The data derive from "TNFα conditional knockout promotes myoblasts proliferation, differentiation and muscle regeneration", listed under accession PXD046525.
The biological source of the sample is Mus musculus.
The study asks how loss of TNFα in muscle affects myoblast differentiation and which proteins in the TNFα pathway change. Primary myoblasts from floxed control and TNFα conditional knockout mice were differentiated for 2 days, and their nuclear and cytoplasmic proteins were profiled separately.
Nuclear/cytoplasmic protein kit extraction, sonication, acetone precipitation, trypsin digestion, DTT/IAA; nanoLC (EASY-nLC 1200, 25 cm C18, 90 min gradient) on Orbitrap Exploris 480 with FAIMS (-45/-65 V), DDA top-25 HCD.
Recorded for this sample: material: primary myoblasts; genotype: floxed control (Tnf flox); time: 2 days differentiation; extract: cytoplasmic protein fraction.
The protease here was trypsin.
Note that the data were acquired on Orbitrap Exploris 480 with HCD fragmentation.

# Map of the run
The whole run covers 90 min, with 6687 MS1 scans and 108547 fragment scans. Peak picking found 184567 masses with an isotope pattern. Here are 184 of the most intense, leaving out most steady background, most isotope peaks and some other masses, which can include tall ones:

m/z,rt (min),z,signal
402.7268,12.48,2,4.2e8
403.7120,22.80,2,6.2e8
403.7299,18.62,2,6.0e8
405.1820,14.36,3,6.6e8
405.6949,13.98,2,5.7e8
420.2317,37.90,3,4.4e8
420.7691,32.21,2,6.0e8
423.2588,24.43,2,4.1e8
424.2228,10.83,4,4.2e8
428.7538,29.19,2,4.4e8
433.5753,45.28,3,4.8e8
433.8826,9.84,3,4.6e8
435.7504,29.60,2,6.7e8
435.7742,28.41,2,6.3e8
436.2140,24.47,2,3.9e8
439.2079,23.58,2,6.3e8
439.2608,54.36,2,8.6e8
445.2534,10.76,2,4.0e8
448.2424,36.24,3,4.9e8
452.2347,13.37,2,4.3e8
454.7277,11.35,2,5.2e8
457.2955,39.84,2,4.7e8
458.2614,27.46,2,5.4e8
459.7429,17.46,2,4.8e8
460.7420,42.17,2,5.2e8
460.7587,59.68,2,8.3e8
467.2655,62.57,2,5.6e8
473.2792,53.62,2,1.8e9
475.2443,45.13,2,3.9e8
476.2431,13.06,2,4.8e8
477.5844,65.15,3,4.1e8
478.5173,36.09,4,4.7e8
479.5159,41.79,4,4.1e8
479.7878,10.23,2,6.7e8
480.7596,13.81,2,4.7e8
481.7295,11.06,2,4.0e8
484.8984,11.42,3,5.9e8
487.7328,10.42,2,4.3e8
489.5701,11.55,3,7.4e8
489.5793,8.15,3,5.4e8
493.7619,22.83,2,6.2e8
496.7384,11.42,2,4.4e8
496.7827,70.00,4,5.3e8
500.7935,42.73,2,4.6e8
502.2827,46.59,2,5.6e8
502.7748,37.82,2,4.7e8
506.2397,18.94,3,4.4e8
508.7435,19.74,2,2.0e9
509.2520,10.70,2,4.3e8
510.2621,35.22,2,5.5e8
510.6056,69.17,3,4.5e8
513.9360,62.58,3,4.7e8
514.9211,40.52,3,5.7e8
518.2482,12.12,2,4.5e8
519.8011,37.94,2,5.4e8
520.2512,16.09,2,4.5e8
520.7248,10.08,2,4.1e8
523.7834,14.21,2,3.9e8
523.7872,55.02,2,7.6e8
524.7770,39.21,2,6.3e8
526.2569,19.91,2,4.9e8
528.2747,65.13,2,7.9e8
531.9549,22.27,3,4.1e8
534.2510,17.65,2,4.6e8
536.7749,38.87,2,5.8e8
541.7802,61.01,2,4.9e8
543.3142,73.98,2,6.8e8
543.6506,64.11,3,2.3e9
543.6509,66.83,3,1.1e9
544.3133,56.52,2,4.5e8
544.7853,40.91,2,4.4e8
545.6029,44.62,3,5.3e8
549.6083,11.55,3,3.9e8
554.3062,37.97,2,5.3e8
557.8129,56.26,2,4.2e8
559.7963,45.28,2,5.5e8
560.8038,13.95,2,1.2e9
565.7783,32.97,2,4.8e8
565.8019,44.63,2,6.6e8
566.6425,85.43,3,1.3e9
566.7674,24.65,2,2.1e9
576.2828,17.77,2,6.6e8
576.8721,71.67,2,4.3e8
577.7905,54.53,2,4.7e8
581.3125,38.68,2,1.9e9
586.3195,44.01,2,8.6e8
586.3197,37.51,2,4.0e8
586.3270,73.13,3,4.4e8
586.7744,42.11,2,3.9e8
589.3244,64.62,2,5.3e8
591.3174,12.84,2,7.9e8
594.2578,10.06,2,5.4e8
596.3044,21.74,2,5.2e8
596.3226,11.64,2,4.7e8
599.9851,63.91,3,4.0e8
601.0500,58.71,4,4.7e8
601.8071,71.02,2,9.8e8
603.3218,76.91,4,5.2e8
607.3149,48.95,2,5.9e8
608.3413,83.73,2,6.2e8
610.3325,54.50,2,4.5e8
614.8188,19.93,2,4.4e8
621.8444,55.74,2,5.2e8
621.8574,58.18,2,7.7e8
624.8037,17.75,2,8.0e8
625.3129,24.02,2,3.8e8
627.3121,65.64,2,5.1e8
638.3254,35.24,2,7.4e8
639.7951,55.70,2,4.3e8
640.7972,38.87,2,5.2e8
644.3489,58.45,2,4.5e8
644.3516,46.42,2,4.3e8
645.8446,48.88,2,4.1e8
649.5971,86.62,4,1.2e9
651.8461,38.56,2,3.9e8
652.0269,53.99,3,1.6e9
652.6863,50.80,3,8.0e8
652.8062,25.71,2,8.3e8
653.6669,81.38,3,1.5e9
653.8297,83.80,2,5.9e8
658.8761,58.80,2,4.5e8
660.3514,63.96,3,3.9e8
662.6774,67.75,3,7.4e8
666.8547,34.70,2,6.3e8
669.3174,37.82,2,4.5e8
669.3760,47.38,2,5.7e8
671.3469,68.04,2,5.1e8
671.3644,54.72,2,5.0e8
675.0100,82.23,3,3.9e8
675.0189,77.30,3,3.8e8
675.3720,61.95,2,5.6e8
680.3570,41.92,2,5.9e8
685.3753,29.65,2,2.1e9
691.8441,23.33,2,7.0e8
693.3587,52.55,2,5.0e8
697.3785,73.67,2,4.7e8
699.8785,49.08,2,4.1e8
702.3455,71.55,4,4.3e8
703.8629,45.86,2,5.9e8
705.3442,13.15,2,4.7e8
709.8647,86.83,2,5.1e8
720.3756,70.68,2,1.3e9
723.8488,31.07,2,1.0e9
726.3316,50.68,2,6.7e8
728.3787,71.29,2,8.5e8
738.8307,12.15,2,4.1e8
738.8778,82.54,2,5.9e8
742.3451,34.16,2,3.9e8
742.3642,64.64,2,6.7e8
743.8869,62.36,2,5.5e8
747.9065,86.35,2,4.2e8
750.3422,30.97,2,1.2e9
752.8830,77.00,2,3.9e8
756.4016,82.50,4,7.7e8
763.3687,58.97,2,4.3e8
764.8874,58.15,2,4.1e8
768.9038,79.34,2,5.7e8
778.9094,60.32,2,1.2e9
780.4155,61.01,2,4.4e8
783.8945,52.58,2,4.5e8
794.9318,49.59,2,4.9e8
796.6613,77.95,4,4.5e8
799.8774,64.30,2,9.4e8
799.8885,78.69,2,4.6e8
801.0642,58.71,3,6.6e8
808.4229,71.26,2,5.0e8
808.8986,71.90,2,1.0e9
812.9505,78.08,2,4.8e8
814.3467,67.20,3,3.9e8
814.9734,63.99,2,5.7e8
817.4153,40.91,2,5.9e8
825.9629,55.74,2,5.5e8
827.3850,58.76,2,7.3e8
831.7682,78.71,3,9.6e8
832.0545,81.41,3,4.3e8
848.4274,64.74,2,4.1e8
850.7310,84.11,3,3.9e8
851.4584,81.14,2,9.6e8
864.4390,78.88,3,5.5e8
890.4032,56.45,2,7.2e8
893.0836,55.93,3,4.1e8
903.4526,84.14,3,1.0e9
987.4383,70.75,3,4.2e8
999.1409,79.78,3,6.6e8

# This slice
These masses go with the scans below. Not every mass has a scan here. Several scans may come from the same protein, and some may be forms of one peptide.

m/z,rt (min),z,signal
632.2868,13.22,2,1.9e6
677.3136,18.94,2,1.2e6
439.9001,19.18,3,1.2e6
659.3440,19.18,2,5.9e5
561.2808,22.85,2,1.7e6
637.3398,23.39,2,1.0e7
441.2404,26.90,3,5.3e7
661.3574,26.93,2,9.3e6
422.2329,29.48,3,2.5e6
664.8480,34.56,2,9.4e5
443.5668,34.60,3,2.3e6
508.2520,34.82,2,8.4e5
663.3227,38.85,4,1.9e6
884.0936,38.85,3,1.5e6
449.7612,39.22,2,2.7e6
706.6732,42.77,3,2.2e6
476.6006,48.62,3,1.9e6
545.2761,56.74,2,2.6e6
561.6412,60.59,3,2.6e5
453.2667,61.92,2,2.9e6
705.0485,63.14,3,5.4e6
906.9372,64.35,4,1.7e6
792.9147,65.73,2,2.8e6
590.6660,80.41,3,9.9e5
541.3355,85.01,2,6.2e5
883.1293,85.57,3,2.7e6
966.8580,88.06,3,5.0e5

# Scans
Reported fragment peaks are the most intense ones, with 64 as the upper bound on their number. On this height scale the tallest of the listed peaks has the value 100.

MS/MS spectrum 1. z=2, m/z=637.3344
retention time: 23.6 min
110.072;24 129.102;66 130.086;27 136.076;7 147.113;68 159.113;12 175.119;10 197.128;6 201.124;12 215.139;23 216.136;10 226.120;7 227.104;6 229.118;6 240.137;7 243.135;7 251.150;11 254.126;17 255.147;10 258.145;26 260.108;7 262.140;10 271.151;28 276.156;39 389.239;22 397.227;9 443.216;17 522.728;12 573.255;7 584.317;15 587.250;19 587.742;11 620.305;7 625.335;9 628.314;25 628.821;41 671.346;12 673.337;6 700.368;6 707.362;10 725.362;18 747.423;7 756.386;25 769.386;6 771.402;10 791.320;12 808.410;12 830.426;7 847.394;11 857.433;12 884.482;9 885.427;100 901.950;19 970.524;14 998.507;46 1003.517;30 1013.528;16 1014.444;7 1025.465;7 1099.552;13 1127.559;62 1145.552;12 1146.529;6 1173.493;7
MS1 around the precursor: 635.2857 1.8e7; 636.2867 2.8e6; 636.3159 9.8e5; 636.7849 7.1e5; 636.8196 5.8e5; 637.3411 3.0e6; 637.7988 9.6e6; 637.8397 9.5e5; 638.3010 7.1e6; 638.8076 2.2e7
Peak assignments:
129.102  y1-H2O
130.086  y1-NH3
147.113  y1
201.124  LS internal
215.139  EL-CO internal
243.135  EL internal
254.126  b2-NH3
258.145  y2-H2O
271.151  b2
276.156  y2
389.239  y3
443.216  b8^2+
625.335  b6
628.821  precursor-NH3^2+
756.386  b7
857.433  a8
885.427  b8
998.507  b9
1003.517  y9
1099.552  a10
1127.559  b10
Candidate: NRPLSGMELEK (prob. 99%)
From: Protein prune homolog 2 (Prune2, Q52KR3)

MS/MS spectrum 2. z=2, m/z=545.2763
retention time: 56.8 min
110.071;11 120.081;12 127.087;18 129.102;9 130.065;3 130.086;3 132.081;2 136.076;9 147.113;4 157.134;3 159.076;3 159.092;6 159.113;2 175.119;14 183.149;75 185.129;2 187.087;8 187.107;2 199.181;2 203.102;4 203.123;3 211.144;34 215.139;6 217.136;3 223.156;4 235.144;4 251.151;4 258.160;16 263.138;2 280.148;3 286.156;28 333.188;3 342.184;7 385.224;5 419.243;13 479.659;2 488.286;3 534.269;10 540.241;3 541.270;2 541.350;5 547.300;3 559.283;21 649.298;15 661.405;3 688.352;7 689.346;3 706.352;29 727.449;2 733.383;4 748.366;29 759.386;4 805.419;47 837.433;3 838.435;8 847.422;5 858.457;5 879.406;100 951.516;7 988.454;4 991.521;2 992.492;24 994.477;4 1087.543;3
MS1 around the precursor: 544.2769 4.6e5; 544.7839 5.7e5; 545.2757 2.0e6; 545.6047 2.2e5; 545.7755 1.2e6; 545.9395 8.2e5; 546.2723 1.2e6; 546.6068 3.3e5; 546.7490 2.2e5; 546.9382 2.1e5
Peak assignments:
175.119  y1
183.149  a2
211.144  b2
342.184  b3
419.243  y3
534.269  y4
649.298  y5
748.366  y6
879.406  y7
992.492  y8
Candidate: PIMVDDIMR (prob. 99%)
From: Protein C19orf12 homolog (Q8WUR0)

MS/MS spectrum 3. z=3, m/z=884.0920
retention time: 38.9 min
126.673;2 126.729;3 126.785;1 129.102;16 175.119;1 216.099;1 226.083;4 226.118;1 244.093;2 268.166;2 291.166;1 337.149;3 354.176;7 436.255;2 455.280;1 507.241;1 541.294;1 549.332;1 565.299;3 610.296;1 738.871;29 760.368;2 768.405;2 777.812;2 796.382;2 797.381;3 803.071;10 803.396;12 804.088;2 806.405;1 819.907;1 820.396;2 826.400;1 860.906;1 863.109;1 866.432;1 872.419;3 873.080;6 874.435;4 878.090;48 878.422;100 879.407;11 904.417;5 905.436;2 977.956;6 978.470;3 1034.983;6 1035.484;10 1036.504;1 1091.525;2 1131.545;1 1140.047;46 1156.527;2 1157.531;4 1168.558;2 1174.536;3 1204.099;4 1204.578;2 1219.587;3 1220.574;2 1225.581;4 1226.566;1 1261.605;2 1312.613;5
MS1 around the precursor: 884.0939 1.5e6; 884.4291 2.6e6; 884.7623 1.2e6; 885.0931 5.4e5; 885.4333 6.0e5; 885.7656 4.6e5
Peak assignments:
175.119  y1
216.099  a2
226.083  b2-H2O
226.118  b4-H2O^2+
244.093  b2
354.176  b3-H2O
565.299  b5-NH3
610.296  y10^2+
738.871  y12^2+
760.368  y19^3+
796.382  y13^2+
860.906  y14^2+
878.090  precursor-H2O^3+
878.422  precursor-NH3^3+
904.417  y15^2+
977.956  y16^2+
1034.983  y17^2+
1035.484  y17^2+ iso1
1091.525  y18^2+
1140.047  y19^2+
1156.527  b10-H2O
1174.536  b10
1204.099  y20^2+
1219.587  y10
1261.605  y21^2+
Candidate: QDKPINFSEDTRPSPC[Carbamidomethyl]YQLAQR (prob. 99%)
From: Large ribosomal subunit protein mL38 (Mrpl38, Q8K2M0)

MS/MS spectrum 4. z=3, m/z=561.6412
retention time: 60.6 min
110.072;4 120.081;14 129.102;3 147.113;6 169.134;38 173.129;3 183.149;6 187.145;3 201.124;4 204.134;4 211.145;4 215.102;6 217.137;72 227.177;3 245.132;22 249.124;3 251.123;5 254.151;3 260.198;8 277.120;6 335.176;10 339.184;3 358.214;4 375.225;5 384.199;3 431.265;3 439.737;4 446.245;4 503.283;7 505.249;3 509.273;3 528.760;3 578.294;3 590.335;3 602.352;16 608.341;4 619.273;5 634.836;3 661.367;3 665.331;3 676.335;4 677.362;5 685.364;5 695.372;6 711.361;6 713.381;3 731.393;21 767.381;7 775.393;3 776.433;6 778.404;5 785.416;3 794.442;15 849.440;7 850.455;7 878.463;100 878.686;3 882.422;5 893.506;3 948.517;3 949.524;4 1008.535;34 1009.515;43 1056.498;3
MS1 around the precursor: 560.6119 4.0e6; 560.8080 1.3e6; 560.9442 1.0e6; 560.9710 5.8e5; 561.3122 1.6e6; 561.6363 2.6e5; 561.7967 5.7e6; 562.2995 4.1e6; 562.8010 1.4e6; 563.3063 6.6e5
Peak assignments:
110.072  H immonium
173.129  a2
201.124  b2
528.760  y10^2+
578.294  y11^2+
634.836  y12^2+
676.335  y6
685.364  y13^2+
775.393  y7
785.416  y15^2+
1056.498  y10
Candidate: LSITLVGSHVLGSEDR (prob. 90%)
From: Protein prune homolog 2 (Prune2, Q52KR3)
Probable co-eluting peptide: IMFEVQDLK (2+), giving y1 147.113, b2 245.132, y2 260.198, y3 375.225, y4 503.283, y5 602.352, y6 731.393, y7 878.463

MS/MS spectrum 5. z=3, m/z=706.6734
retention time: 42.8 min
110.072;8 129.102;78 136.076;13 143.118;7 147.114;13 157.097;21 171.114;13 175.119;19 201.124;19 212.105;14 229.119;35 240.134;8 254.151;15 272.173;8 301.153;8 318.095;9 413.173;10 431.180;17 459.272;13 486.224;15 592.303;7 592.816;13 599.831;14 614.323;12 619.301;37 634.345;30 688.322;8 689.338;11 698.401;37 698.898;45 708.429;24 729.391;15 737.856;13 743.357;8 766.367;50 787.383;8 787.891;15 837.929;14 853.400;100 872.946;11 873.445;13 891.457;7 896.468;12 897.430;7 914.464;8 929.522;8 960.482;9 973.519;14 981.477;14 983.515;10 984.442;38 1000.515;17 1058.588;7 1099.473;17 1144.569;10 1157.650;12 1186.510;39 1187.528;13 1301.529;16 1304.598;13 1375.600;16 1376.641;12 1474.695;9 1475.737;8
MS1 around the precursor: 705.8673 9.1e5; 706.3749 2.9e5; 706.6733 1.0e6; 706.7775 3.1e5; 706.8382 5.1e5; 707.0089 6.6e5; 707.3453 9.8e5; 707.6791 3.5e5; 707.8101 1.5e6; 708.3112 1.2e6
Peak assignments:
110.072  H immonium
129.102  a2
147.114  y1
157.097  b2
688.322  y12^2+
698.401  y6
737.856  y13^2+
787.383  y14^2+
896.468  y8-H2O
897.430  y8-NH3
914.464  y8
981.477  y18^2+
1144.569  y10
1304.598  y11
1375.600  y12
1474.695  y13
Candidate: GVSDSVVVAC[Carbamidomethyl]TESETAHELK (prob. 90%)
From: Beta-gamma crystallin domain containing 3 (Crybg3, A0A338P6N4)

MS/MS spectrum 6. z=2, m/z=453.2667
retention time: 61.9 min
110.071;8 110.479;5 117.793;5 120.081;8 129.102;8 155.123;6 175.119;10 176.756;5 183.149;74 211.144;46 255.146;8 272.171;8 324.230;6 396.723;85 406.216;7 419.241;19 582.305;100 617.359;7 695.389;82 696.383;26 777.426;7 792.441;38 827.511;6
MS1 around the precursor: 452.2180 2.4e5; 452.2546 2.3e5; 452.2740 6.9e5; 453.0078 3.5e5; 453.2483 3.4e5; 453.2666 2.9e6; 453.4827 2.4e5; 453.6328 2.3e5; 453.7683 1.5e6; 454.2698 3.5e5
Peak assignments:
120.081  F immonium
175.119  y1
183.149  a2
211.144  b2
255.146  y2-NH3
272.171  y2
324.230  b3
396.723  y6^2+
419.241  y3
582.305  y4
695.389  y5
792.441  y6
Candidate: LPLYFPR (prob. 99%)
From: Ganglioside-induced differentiation-associated protein 2 (Gdap2, Q9DBL2)

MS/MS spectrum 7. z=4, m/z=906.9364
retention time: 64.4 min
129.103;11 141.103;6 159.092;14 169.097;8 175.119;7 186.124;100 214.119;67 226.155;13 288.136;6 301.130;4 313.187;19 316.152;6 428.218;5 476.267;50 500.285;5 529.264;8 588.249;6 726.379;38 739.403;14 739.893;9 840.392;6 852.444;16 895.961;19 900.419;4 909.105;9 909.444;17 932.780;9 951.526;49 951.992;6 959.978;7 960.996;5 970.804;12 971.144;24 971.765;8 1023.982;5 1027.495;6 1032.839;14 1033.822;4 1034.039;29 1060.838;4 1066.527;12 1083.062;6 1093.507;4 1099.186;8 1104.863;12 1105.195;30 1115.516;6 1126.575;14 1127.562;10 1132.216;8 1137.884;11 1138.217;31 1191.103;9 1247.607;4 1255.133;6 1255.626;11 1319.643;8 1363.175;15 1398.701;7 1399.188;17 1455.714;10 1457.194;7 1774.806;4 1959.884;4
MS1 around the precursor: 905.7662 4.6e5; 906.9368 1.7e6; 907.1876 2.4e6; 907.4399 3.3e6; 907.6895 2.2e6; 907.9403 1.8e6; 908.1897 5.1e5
Peak assignments:
159.092  W immonium
175.119  y1
186.124  a2
214.119  b2
226.155  PK internal
288.136  TW internal
301.130  WN internal
313.187  b3
316.152  VDT internal
428.218  b4
476.267  y8^2+
500.285  y4
529.264  b5
726.379  y6
739.403  y12^2+
852.444  y14^2+
895.961  y15^2+
900.419  b8
909.105  y23^3+
909.444  y23^3+ iso1
932.780  y24^3+
951.526  y8
959.978  y16^2+
970.804  y25^3+
971.144  y25^3+ iso1
1032.839  y26^3+
1066.527  y27^3+
1083.062  y18^2+
1104.863  y28^3+
1105.195  y28^3+ iso1
1126.575  y19^2+
1137.884  y29^3+
1138.217  y29^3+ iso1
1191.103  y20^2+
1255.133  y21^2+
1255.626  y21^2+ iso1
1319.643  y22^2+
1363.175  y23^2+
1398.701  y24^2+
1455.714  y25^2+
Candidate: NVVDTWNASEQESVFQSPEPWKDPKPEPVER (prob. 99%)
From: Protein prune homolog 2 (Prune2, Q52KR3)

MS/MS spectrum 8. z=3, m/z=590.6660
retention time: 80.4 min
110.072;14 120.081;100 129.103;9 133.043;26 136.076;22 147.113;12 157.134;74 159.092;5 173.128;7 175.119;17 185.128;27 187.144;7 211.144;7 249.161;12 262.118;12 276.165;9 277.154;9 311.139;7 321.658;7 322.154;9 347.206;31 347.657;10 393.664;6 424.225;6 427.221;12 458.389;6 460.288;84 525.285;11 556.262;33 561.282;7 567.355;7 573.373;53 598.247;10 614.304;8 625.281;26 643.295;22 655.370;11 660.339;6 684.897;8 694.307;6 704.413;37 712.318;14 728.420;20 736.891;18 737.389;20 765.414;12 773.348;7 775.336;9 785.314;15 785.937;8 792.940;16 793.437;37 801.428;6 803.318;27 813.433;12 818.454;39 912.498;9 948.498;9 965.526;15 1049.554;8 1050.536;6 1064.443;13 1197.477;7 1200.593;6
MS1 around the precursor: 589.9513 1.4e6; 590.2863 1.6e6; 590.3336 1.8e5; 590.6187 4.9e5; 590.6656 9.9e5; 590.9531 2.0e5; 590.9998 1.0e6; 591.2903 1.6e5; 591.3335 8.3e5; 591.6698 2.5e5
Peak assignments:
110.072  H immonium
120.081  F immonium
129.103  y1-H2O
136.076  Y immonium
147.113  y1
157.134  a2
185.128  b2
424.225  LYF internal
525.285  y9^2+
561.282  YFIH internal
567.355  y5
655.370  y11^2+
736.891  y12^2+
737.389  y12^2+ iso1
793.437  y13^2+
813.433  y7
912.498  y8
1049.554  y9
Candidate: ALLYFIHVMDHIAVK (prob. 99%)
From: Ganglioside-induced differentiation-associated protein 2 (Gdap2, Q9DBL2)

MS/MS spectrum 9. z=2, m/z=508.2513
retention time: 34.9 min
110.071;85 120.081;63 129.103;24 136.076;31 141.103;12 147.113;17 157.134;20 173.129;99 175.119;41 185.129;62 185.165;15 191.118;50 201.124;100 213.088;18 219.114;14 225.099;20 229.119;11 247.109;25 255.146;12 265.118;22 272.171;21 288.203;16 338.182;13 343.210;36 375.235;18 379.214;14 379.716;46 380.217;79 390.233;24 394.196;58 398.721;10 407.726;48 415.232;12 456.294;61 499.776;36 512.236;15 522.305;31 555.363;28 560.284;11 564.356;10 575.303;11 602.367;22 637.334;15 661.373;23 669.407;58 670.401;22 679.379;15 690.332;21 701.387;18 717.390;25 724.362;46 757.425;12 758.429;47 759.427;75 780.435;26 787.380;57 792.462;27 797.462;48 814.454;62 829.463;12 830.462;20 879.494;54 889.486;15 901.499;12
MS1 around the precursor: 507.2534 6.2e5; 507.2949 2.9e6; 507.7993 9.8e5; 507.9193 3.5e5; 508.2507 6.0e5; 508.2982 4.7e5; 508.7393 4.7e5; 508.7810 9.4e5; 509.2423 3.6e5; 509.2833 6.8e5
Peak assignments: nothing assigned
Candidate: none found
Some peaks fit a peptide that may have been co-isolated: AFQNVIAPR (2+), giving y1 175.119, b2 219.114, y2 272.171, y3 343.210, y4 456.294, y5 555.363, b5 560.284, y6 669.407, y7 797.462

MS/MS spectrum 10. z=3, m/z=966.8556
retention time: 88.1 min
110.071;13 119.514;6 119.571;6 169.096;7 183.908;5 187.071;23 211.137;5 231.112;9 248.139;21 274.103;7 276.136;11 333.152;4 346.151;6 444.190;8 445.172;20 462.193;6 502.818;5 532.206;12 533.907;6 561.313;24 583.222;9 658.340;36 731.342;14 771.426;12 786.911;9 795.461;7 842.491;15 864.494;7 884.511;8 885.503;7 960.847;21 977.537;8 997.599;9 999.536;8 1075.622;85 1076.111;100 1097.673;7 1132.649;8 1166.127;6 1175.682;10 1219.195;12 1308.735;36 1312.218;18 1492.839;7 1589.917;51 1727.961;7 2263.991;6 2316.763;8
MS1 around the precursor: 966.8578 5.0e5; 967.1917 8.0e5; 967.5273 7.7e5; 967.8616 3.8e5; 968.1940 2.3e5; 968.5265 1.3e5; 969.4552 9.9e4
Peak assignments:
110.071  H immonium
169.096  PA internal
187.071  GE internal
248.139  a2
274.103  GES internal
276.136  b2
333.152  b3
444.190  b4-H2O
445.172  b4-NH3
462.193  b4
532.206  b5-NH3
658.340  y6
731.342  b7-H2O
771.426  y7
786.911  b15-H2O^2+
795.461  y15^2+
884.511  y8
960.847  precursor-H2O^3+
977.537  y18^2+
997.599  y9
999.536  b19-NH3^2+
1075.622  y20^2+
1175.682  y22^2+
1219.195  y23^2+
1308.735  y12
1312.218  y25^2+
1492.839  y14
1589.917  y15
Candidate: QFGESSIPVVQHPALPDVLLIPMTGPR (prob. 99%)
From: tRNA (cytosine(72)-C(5))-methyltransferase NSUN6 (Nsun6, Q7TS68)

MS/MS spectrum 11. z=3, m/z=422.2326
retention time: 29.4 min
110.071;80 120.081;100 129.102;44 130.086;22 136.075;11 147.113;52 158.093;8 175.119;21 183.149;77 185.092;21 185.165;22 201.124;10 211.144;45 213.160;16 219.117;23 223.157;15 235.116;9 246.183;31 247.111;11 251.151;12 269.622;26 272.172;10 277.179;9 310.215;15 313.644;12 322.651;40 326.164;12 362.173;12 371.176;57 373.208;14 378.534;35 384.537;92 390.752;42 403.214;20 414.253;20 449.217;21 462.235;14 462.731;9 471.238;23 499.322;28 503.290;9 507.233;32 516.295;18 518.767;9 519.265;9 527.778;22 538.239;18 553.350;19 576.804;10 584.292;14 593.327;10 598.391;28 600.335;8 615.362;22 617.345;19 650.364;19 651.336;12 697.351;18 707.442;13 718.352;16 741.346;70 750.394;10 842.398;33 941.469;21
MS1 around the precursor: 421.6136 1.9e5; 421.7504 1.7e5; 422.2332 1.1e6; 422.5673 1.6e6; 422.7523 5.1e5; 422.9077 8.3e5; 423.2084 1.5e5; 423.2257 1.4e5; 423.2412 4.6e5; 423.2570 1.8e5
Peak assignments:
110.071  H immonium
158.093  y1-NH3
175.119  y1
183.149  a2
211.144  b2
310.215  PLV internal
313.644  y5-H2O^2+
322.651  y5^2+
362.173  y6-H2O^2+
371.176  y6^2+
384.537  y10^3+
462.235  y8-H2O^2+
471.238  y8^2+
507.233  y4
518.767  y9-H2O^2+
519.265  y9-NH3^2+
527.778  y9^2+
741.346  y6
842.398  y7
941.469  y8
Candidate: LPLVTPHTQCR (prob. 99%)
From: 26S proteasome regulatory subunit 4 (Psmc1, P62192)

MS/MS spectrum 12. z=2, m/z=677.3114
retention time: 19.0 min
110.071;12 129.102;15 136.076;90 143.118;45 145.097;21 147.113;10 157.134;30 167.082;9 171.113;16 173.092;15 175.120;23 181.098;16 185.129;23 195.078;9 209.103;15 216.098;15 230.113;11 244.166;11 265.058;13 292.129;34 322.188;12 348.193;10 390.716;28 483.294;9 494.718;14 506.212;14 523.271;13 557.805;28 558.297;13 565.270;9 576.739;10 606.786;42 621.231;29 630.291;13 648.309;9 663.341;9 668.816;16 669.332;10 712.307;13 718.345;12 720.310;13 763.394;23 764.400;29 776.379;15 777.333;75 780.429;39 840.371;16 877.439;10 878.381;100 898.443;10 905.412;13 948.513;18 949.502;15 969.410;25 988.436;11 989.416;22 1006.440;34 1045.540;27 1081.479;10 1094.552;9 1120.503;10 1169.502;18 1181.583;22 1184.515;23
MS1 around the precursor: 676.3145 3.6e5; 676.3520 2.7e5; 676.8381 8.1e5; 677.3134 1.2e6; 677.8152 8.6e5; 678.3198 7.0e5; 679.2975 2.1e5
Peak assignments:
136.076  Y immonium
157.134  a2
175.120  y1
185.129  b2
348.193  b3
494.718  y9-H2O^2+
506.212  y4
576.739  y10-NH3^2+
720.310  y6
777.333  y7
878.381  y8
988.436  y9-H2O
989.416  y9-NH3
1006.440  y9
1169.502  y10
Candidate: ALYQTGVDNC[Carbamidomethyl]GR (prob. 90%)
From: Ganglioside-induced differentiation-associated protein 2 (Gdap2, Q9DBL2)

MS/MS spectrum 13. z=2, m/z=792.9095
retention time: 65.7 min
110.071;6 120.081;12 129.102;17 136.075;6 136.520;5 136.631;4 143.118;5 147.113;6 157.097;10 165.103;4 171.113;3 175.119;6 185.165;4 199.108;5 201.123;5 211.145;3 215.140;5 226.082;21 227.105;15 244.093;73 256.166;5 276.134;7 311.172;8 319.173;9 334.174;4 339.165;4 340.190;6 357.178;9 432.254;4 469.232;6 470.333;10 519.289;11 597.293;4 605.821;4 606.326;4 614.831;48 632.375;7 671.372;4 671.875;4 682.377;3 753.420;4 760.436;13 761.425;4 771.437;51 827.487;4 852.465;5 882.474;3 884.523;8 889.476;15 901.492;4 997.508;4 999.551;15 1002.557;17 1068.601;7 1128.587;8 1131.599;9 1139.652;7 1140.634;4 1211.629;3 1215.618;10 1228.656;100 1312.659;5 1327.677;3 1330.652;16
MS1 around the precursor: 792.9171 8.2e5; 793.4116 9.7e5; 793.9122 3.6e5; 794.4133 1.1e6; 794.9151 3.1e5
Peak assignments:
143.118  IG-CO internal
171.113  IG internal
175.119  y1
199.108  PE-CO internal
201.123  LS internal
211.145  IP internal
226.082  b2-H2O
227.105  PE internal
244.093  b2
319.173  y3
339.165  b3-H2O
340.190  IPE internal
357.178  b3
432.254  y4
469.232  PELE internal
519.289  y5
605.821  y11-H2O^2+
606.326  y11-H2O^2+ iso1
614.831  y11^2+
632.375  y6
671.372  y12^2+
671.875  y12^2+ iso1
760.436  y7
889.476  y8
1002.557  y9
1131.599  y10
1211.629  y11-NH3
1228.656  y11
Candidate: ENIPELEQLSIGSR (prob. 90%)
From: Protein prune homolog 2 (Prune2, Q52KR3)

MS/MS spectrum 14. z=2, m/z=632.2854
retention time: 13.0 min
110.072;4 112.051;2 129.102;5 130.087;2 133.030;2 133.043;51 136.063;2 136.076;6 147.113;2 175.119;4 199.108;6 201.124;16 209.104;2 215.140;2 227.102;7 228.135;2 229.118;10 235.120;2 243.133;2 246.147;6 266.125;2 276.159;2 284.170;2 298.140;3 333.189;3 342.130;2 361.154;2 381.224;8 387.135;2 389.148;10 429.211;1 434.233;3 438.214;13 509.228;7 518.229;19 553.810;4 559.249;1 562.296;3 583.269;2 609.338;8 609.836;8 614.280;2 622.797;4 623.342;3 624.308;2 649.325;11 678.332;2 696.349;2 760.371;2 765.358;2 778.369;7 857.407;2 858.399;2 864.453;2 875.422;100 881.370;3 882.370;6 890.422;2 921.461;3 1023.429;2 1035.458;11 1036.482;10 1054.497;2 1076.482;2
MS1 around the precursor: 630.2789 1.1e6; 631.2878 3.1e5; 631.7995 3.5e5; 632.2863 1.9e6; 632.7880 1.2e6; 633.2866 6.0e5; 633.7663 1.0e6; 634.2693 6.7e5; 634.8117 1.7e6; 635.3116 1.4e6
Peak assignments:
133.043  C(cam) immonium
175.119  y1
199.108  PE-CO internal
201.124  a2
227.102  PE internal
229.118  b2
333.189  y3
361.154  a3
387.135  C[Carbamidomethyl]PE internal
389.148  b3
429.211  y8-H2O^2+
434.233  y4
438.214  y8^2+
509.228  y9-H2O^2+
518.229  y9^2+
562.296  y5
649.325  y6
778.369  y7
857.407  y8-H2O
858.399  y8-NH3
875.422  y8
1035.458  y9
Candidate: DLC[Carbamidomethyl]PESQTGTR (prob. 99%)
From: Protein prune homolog 2 (Prune2, Q52KR3)

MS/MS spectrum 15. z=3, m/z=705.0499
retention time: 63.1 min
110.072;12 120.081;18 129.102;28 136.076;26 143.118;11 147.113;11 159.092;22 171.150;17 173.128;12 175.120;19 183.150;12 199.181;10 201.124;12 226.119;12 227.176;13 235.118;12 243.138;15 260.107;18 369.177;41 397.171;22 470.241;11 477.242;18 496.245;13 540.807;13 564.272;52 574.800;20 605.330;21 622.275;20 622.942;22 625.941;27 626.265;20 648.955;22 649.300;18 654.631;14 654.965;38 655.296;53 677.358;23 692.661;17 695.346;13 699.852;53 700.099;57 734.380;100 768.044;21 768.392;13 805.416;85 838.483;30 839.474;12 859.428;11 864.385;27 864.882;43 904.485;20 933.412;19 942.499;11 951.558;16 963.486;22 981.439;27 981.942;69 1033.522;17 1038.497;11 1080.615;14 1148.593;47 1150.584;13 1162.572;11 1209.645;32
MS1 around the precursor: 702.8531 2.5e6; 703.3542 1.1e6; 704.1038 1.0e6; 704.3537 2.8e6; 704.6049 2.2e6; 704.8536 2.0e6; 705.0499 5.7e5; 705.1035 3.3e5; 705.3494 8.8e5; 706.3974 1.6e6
Peak assignments:
175.120  y1
226.119  b2-NH3
477.242  y4
540.807  b10^2+
564.272  y5
605.330  b11^2+
677.358  y6
734.380  y7
805.416  y8
838.483  b8
904.485  y9
951.558  b9
1033.522  y10
1080.615  b10
1162.572  y11
1209.645  b11
Candidate: NKPLNSLALEEVAGLSSQSR (prob. 99%)
From: Protein prune homolog 2 (Prune2, Q52KR3)

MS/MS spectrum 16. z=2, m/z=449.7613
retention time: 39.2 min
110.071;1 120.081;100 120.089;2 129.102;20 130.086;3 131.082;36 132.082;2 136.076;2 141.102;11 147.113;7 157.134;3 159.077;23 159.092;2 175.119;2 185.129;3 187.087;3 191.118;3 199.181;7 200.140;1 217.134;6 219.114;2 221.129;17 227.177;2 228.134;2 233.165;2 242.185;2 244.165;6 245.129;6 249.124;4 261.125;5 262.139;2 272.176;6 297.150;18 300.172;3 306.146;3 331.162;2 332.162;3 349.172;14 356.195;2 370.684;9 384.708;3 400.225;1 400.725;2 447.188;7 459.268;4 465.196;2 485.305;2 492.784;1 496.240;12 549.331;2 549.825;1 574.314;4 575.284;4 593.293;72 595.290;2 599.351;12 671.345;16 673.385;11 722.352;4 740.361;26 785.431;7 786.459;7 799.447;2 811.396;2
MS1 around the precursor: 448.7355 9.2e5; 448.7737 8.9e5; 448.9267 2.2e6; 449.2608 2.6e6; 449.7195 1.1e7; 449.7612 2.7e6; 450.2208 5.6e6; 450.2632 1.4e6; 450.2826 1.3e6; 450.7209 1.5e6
Peak assignments:
129.102  y1-H2O
130.086  y1-NH3
147.113  y1
159.092  W immonium
244.165  y2
272.176  a2
300.172  b2
384.708  y6-NH3^2+
485.305  y4
599.351  y5
785.431  y6
Candidate: LWNIQPK (prob. 90%)
From: Protein prune homolog 2 (Prune2, Q52KR3)
Probable co-eluting peptide: SAFPFSDK (2+), giving b2 159.077, y2 262.139, b3 306.146, y3 349.172, y4 496.240, y5 593.293, y6 740.361, y7 811.396

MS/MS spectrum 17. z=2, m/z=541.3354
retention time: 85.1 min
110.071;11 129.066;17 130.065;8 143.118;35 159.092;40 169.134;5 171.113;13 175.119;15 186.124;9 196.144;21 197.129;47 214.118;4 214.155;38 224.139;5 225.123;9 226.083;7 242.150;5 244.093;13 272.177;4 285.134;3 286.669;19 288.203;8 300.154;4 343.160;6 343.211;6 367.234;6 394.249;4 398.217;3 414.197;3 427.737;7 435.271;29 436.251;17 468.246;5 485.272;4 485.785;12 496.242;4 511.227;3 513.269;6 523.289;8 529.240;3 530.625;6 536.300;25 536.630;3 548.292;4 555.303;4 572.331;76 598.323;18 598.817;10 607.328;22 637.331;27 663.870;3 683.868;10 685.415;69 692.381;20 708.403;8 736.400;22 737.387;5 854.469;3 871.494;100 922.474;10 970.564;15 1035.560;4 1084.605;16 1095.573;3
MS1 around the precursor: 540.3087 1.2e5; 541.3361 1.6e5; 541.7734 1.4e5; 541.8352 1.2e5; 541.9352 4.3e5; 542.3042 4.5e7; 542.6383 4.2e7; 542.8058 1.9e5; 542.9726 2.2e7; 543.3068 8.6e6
Peak assignments: nothing assigned
Candidate: no reliable match
Some peaks fit a peptide that may have been co-isolated: QIGLENVWLHFIR (3+), giving y1 175.119, b2 242.150, y2 288.203, y3 435.271, y4 572.331, y5 685.415, y6 871.494, y7 970.564, y8 1084.605

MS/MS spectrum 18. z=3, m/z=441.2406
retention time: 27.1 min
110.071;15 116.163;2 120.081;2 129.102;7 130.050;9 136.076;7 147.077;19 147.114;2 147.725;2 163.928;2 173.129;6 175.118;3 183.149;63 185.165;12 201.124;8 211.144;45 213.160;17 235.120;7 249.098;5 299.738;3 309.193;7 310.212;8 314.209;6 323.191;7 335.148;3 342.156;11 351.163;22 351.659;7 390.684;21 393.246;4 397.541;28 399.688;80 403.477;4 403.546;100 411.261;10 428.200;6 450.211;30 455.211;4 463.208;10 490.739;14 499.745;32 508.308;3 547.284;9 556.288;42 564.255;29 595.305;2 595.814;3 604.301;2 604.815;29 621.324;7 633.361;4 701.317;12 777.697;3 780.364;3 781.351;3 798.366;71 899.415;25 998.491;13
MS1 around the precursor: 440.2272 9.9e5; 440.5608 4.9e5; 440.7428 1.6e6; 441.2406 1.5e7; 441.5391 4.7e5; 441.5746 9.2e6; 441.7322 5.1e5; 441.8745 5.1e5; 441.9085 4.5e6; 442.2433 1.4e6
Relative to scan 11, the neutral mass is about 57.02 Da heavier. Shared peaks include that scan's b2 and y1. Moved by the same mass, divided by the ion's charge: scan 11's y4 to 564.255, y5^2+ to 351.163, y6 to 798.366, y6^2+ to 399.688, y7 to 899.415.
Peak assignments:
110.071  H immonium
173.129  VT-CO internal
175.118  y1
183.149  a2
185.165  LV-CO internal
201.124  VT internal
211.144  b2
213.160  LV internal
235.120  PH internal
310.212  PLV internal
314.209  LVT internal
335.148  y2
342.156  y5-H2O^2+
351.163  y5^2+
390.684  y6-H2O^2+
399.688  y6^2+
403.546  y10^3+
411.261  PLVT internal
450.211  y7^2+
463.208  y3
490.739  y8-H2O^2+
499.745  y8^2+
547.284  y9-H2O^2+
556.288  y9^2+
564.255  y4
595.814  y10-H2O^2+
604.815  y10^2+
701.317  y5
780.364  y6-H2O
798.366  y6
899.415  y7
998.491  y8
Candidate: LPLVTPHTQC[Carbamidomethyl]R (prob. 99%)
From: 26S proteasome regulatory subunit 4 (Psmc1, P62192)

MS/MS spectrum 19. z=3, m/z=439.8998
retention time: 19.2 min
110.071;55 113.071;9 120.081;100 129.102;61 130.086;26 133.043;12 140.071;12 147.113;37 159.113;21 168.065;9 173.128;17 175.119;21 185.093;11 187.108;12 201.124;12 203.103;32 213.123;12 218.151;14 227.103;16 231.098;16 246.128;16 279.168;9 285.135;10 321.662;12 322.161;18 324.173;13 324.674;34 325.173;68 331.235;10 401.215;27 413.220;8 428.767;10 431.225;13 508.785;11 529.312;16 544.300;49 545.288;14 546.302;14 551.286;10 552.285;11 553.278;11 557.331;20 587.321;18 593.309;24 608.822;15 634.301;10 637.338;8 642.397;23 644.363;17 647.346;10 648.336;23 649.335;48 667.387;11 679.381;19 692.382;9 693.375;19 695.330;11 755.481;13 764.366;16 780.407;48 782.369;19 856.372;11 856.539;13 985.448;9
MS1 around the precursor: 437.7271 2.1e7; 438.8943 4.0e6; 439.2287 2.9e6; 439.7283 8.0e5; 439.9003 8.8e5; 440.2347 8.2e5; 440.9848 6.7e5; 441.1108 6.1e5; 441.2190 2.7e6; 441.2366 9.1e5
Peak assignments:
133.043  C(cam) immonium
175.119  y1
203.103  a2
231.098  b2
401.215  y3
428.767  y7^2+
508.785  y8^2+
529.312  y4
544.300  y9^2+
608.822  y10^2+
642.397  y5
755.481  y6
856.539  y7
Candidate: TEAC[Carbamidomethyl]TILKPER (prob. 99%)
From: Protein prune homolog 2 (Prune2, Q52KR3)

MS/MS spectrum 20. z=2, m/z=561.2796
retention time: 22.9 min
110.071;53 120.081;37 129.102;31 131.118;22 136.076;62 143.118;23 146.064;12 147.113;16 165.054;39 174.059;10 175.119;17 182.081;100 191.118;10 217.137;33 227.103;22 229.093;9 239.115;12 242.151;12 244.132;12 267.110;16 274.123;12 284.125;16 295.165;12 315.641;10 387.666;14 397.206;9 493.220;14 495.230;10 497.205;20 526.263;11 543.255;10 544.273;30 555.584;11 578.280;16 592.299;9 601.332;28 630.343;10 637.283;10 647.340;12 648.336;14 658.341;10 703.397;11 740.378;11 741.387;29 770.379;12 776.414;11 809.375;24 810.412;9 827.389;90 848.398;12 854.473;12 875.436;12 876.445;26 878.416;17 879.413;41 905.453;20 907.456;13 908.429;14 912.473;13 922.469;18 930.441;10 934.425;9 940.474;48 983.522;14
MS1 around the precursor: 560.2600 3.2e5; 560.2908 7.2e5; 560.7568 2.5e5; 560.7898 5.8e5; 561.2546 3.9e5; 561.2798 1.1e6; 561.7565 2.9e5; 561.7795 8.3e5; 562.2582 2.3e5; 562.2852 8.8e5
Peak assignments:
136.076  Y immonium
182.081  y1
284.125  PEG internal
295.165  y2
397.206  PEGL internal
526.263  b5-H2O
544.273  b5
578.280  y5
809.375  b8-H2O
827.389  b8
912.473  a9
922.469  b9-H2O
940.474  b9
Candidate: KQEGTPEGLY (prob. 75%)
From: 26S proteasome regulatory subunit 4 (Psmc1, P62192), if the peptide is right

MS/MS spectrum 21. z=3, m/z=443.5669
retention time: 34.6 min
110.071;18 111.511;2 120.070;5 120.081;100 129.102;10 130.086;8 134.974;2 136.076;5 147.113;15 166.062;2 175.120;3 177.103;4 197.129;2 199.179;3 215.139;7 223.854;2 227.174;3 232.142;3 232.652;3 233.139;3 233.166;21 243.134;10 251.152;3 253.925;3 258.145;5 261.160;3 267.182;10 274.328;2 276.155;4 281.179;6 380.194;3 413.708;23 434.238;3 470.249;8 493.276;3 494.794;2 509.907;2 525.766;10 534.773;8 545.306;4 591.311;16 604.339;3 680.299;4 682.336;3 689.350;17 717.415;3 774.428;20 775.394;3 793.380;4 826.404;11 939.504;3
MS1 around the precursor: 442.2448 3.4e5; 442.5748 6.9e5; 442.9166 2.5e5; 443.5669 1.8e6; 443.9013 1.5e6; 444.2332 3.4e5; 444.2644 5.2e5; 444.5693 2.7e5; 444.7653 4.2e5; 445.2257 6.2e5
Peak assignments:
110.071  H immonium
120.081  F immonium
129.102  y1-H2O
130.086  y1-NH3
147.113  y1
215.139  LE-CO internal
233.166  a2
243.134  LE internal
251.152  IH internal
258.145  y2-H2O
261.160  b2
276.155  y2
380.194  EIH internal
413.708  b7^2+
470.249  y8^2+
493.276  LEIH internal
525.766  y9-H2O^2+
534.773  y9^2+
591.311  y10^2+
689.350  y6
826.404  b7
939.504  y8
Candidate: FLEIHGENIEK (prob. 99%)
From: Ganglioside-induced differentiation-associated protein 2 (Gdap2, Q9DBL2)

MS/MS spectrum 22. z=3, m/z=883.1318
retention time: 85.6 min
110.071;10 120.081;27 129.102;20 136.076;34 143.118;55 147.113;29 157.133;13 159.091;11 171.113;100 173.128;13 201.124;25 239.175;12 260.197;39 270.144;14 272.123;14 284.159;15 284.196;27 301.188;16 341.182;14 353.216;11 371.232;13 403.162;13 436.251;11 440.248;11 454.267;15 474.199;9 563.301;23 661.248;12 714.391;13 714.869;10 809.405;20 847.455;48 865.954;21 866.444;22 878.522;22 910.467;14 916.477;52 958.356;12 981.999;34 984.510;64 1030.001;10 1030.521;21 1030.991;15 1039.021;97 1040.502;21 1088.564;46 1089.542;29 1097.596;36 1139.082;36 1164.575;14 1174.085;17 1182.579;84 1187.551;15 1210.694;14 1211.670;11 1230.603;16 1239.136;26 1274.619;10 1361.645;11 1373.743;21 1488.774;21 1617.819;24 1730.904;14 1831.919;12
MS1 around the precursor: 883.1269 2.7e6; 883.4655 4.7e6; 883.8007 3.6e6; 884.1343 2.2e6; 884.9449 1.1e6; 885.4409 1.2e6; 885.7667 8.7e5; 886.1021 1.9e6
Peak assignments:
110.071  H immonium
129.102  y1-H2O
136.076  Y immonium
143.118  a2
147.113  y1
171.113  b2
173.128  IS-CO internal
201.124  IS internal
260.197  y2
284.196  b3
353.216  b4-H2O
371.232  b4
454.267  b5-H2O
563.301  y5
809.405  y14^2+
847.455  y8
865.954  y15^2+
916.477  y16^2+
981.999  y17^2+
984.510  y9
1030.001  y18-H2O^2+
1030.521  y18-NH3^2+
1039.021  y18^2+
1088.564  y19^2+
1097.596  y10
1139.082  y20^2+
1174.085  y21-NH3^2+
1182.579  y21^2+
1210.694  y11
1230.603  y22-NH3^2+
1239.136  y22^2+
1274.619  b12
1373.743  y12
1488.774  y13
1617.819  y14
1730.904  y15
1831.919  y16
Candidate: VAISTVNMTLEDYLLHGNITSDLK (prob. 99%)
From: Protein prune homolog 2 (Prune2, Q52KR3)

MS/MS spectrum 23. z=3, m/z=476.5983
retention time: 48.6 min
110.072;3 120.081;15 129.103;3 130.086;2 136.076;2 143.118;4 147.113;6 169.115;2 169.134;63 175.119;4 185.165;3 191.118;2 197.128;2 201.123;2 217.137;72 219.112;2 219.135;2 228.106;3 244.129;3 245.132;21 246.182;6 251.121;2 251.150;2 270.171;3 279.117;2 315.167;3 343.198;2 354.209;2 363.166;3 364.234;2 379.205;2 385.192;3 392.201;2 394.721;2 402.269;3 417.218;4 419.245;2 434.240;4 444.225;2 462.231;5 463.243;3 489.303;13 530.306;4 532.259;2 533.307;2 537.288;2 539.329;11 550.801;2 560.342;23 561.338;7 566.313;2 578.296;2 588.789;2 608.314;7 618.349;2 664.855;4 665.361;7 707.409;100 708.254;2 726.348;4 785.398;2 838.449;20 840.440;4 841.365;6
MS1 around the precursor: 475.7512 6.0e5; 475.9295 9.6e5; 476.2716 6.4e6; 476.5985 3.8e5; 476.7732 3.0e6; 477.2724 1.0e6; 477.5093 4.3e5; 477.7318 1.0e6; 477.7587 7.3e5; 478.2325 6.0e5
Peak assignments:
175.119  y1
185.165  a2
417.218  y3
530.306  y4
550.801  y8^2+
608.314  y9^2+
664.855  y10^2+
665.361  y10^2+ iso1
785.398  b6
Candidate: VLDRDWLLQNR (prob. 90%)
From: Beta-gamma crystallin domain containing 3 (Crybg3, A0A338P6N4)
Probable co-eluting peptide: LMFASGVVK (2+), giving y1 147.113, b2 245.132, y2 246.182, b3 392.201, y4 402.269, y5 489.303, y6 560.342, y7 707.409, y8 838.449

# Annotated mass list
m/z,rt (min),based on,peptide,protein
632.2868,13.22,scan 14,DLC[Carbamidomethyl]PESQTGTR,Prune2
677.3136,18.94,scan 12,ALYQTGVDNC[Carbamidomethyl]GR,Gdap2
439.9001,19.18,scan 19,TEAC[Carbamidomethyl]TILKPER,Prune2
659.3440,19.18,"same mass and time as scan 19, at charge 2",TEAC[Carbamidomethyl]TILKPER,Prune2
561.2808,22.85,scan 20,KQEGTPEGLY (uncertain),"Psmc1, if the peptide is right"
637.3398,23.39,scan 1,NRPLSGMELEK,Prune2
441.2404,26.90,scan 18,LPLVTPHTQC[Carbamidomethyl]R,Psmc1
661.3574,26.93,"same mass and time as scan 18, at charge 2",LPLVTPHTQC[Carbamidomethyl]R,Psmc1
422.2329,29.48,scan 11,LPLVTPHTQCR,Psmc1
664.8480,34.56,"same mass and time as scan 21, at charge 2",FLEIHGENIEK,Gdap2
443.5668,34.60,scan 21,FLEIHGENIEK,Gdap2
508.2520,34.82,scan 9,not assigned,-
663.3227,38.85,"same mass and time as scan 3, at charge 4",QDKPINFSEDTRPSPC[Carbamidomethyl]YQLAQR,Mrpl38
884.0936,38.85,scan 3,QDKPINFSEDTRPSPC[Carbamidomethyl]YQLAQR,Mrpl38
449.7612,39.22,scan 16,LWNIQPK,Prune2
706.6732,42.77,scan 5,GVSDSVVVAC[Carbamidomethyl]TESETAHELK,Crybg3
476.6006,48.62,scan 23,VLDRDWLLQNR,Crybg3
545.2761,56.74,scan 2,PIMVDDIMR,Protein C19orf12 homolog (Q8WUR0)
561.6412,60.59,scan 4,LSITLVGSHVLGSEDR,Prune2
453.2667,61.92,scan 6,LPLYFPR,Gdap2
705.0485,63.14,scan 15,NKPLNSLALEEVAGLSSQSR,Prune2
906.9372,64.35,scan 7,NVVDTWNASEQESVFQSPEPWKDPKPEPVER,Prune2
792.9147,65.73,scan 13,ENIPELEQLSIGSR,Prune2
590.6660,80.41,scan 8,ALLYFIHVMDHIAVK,Gdap2
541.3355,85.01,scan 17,not assigned,-
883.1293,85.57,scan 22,VAISTVNMTLEDYLLHGNITSDLK,Prune2
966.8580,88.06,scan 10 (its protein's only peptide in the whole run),QFGESSIPVVQHPALPDVLLIPMTGPR,Nsun6 (rests on one peptide)

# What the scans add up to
- Scans 1, 4, 7, 13, 14, 15, 16, 19 and 22: 9 peptides of Protein prune homolog 2 (Prune2, Q52KR3). These scans cover residues 103-118, 241-264, 663-693, 1446-1467, 1890-1896, 2235-2245, 2551-2564 and 2663-2682 of its 3084 residues.
- Scans 5 and 23: 2 peptides of Beta-gamma crystallin domain containing 3 (Crybg3, A0A338P6N4). These scans cover residues 587-606 and 2337-2347 of its 2952 residues.
- Scans 6, 8, 12 and 21: 4 peptides of Ganglioside-induced differentiation-associated protein 2 (Gdap2, Q9DBL2). These scans cover residues 192-202, 219-225, 340-351 and 371-385 of its 498 residues.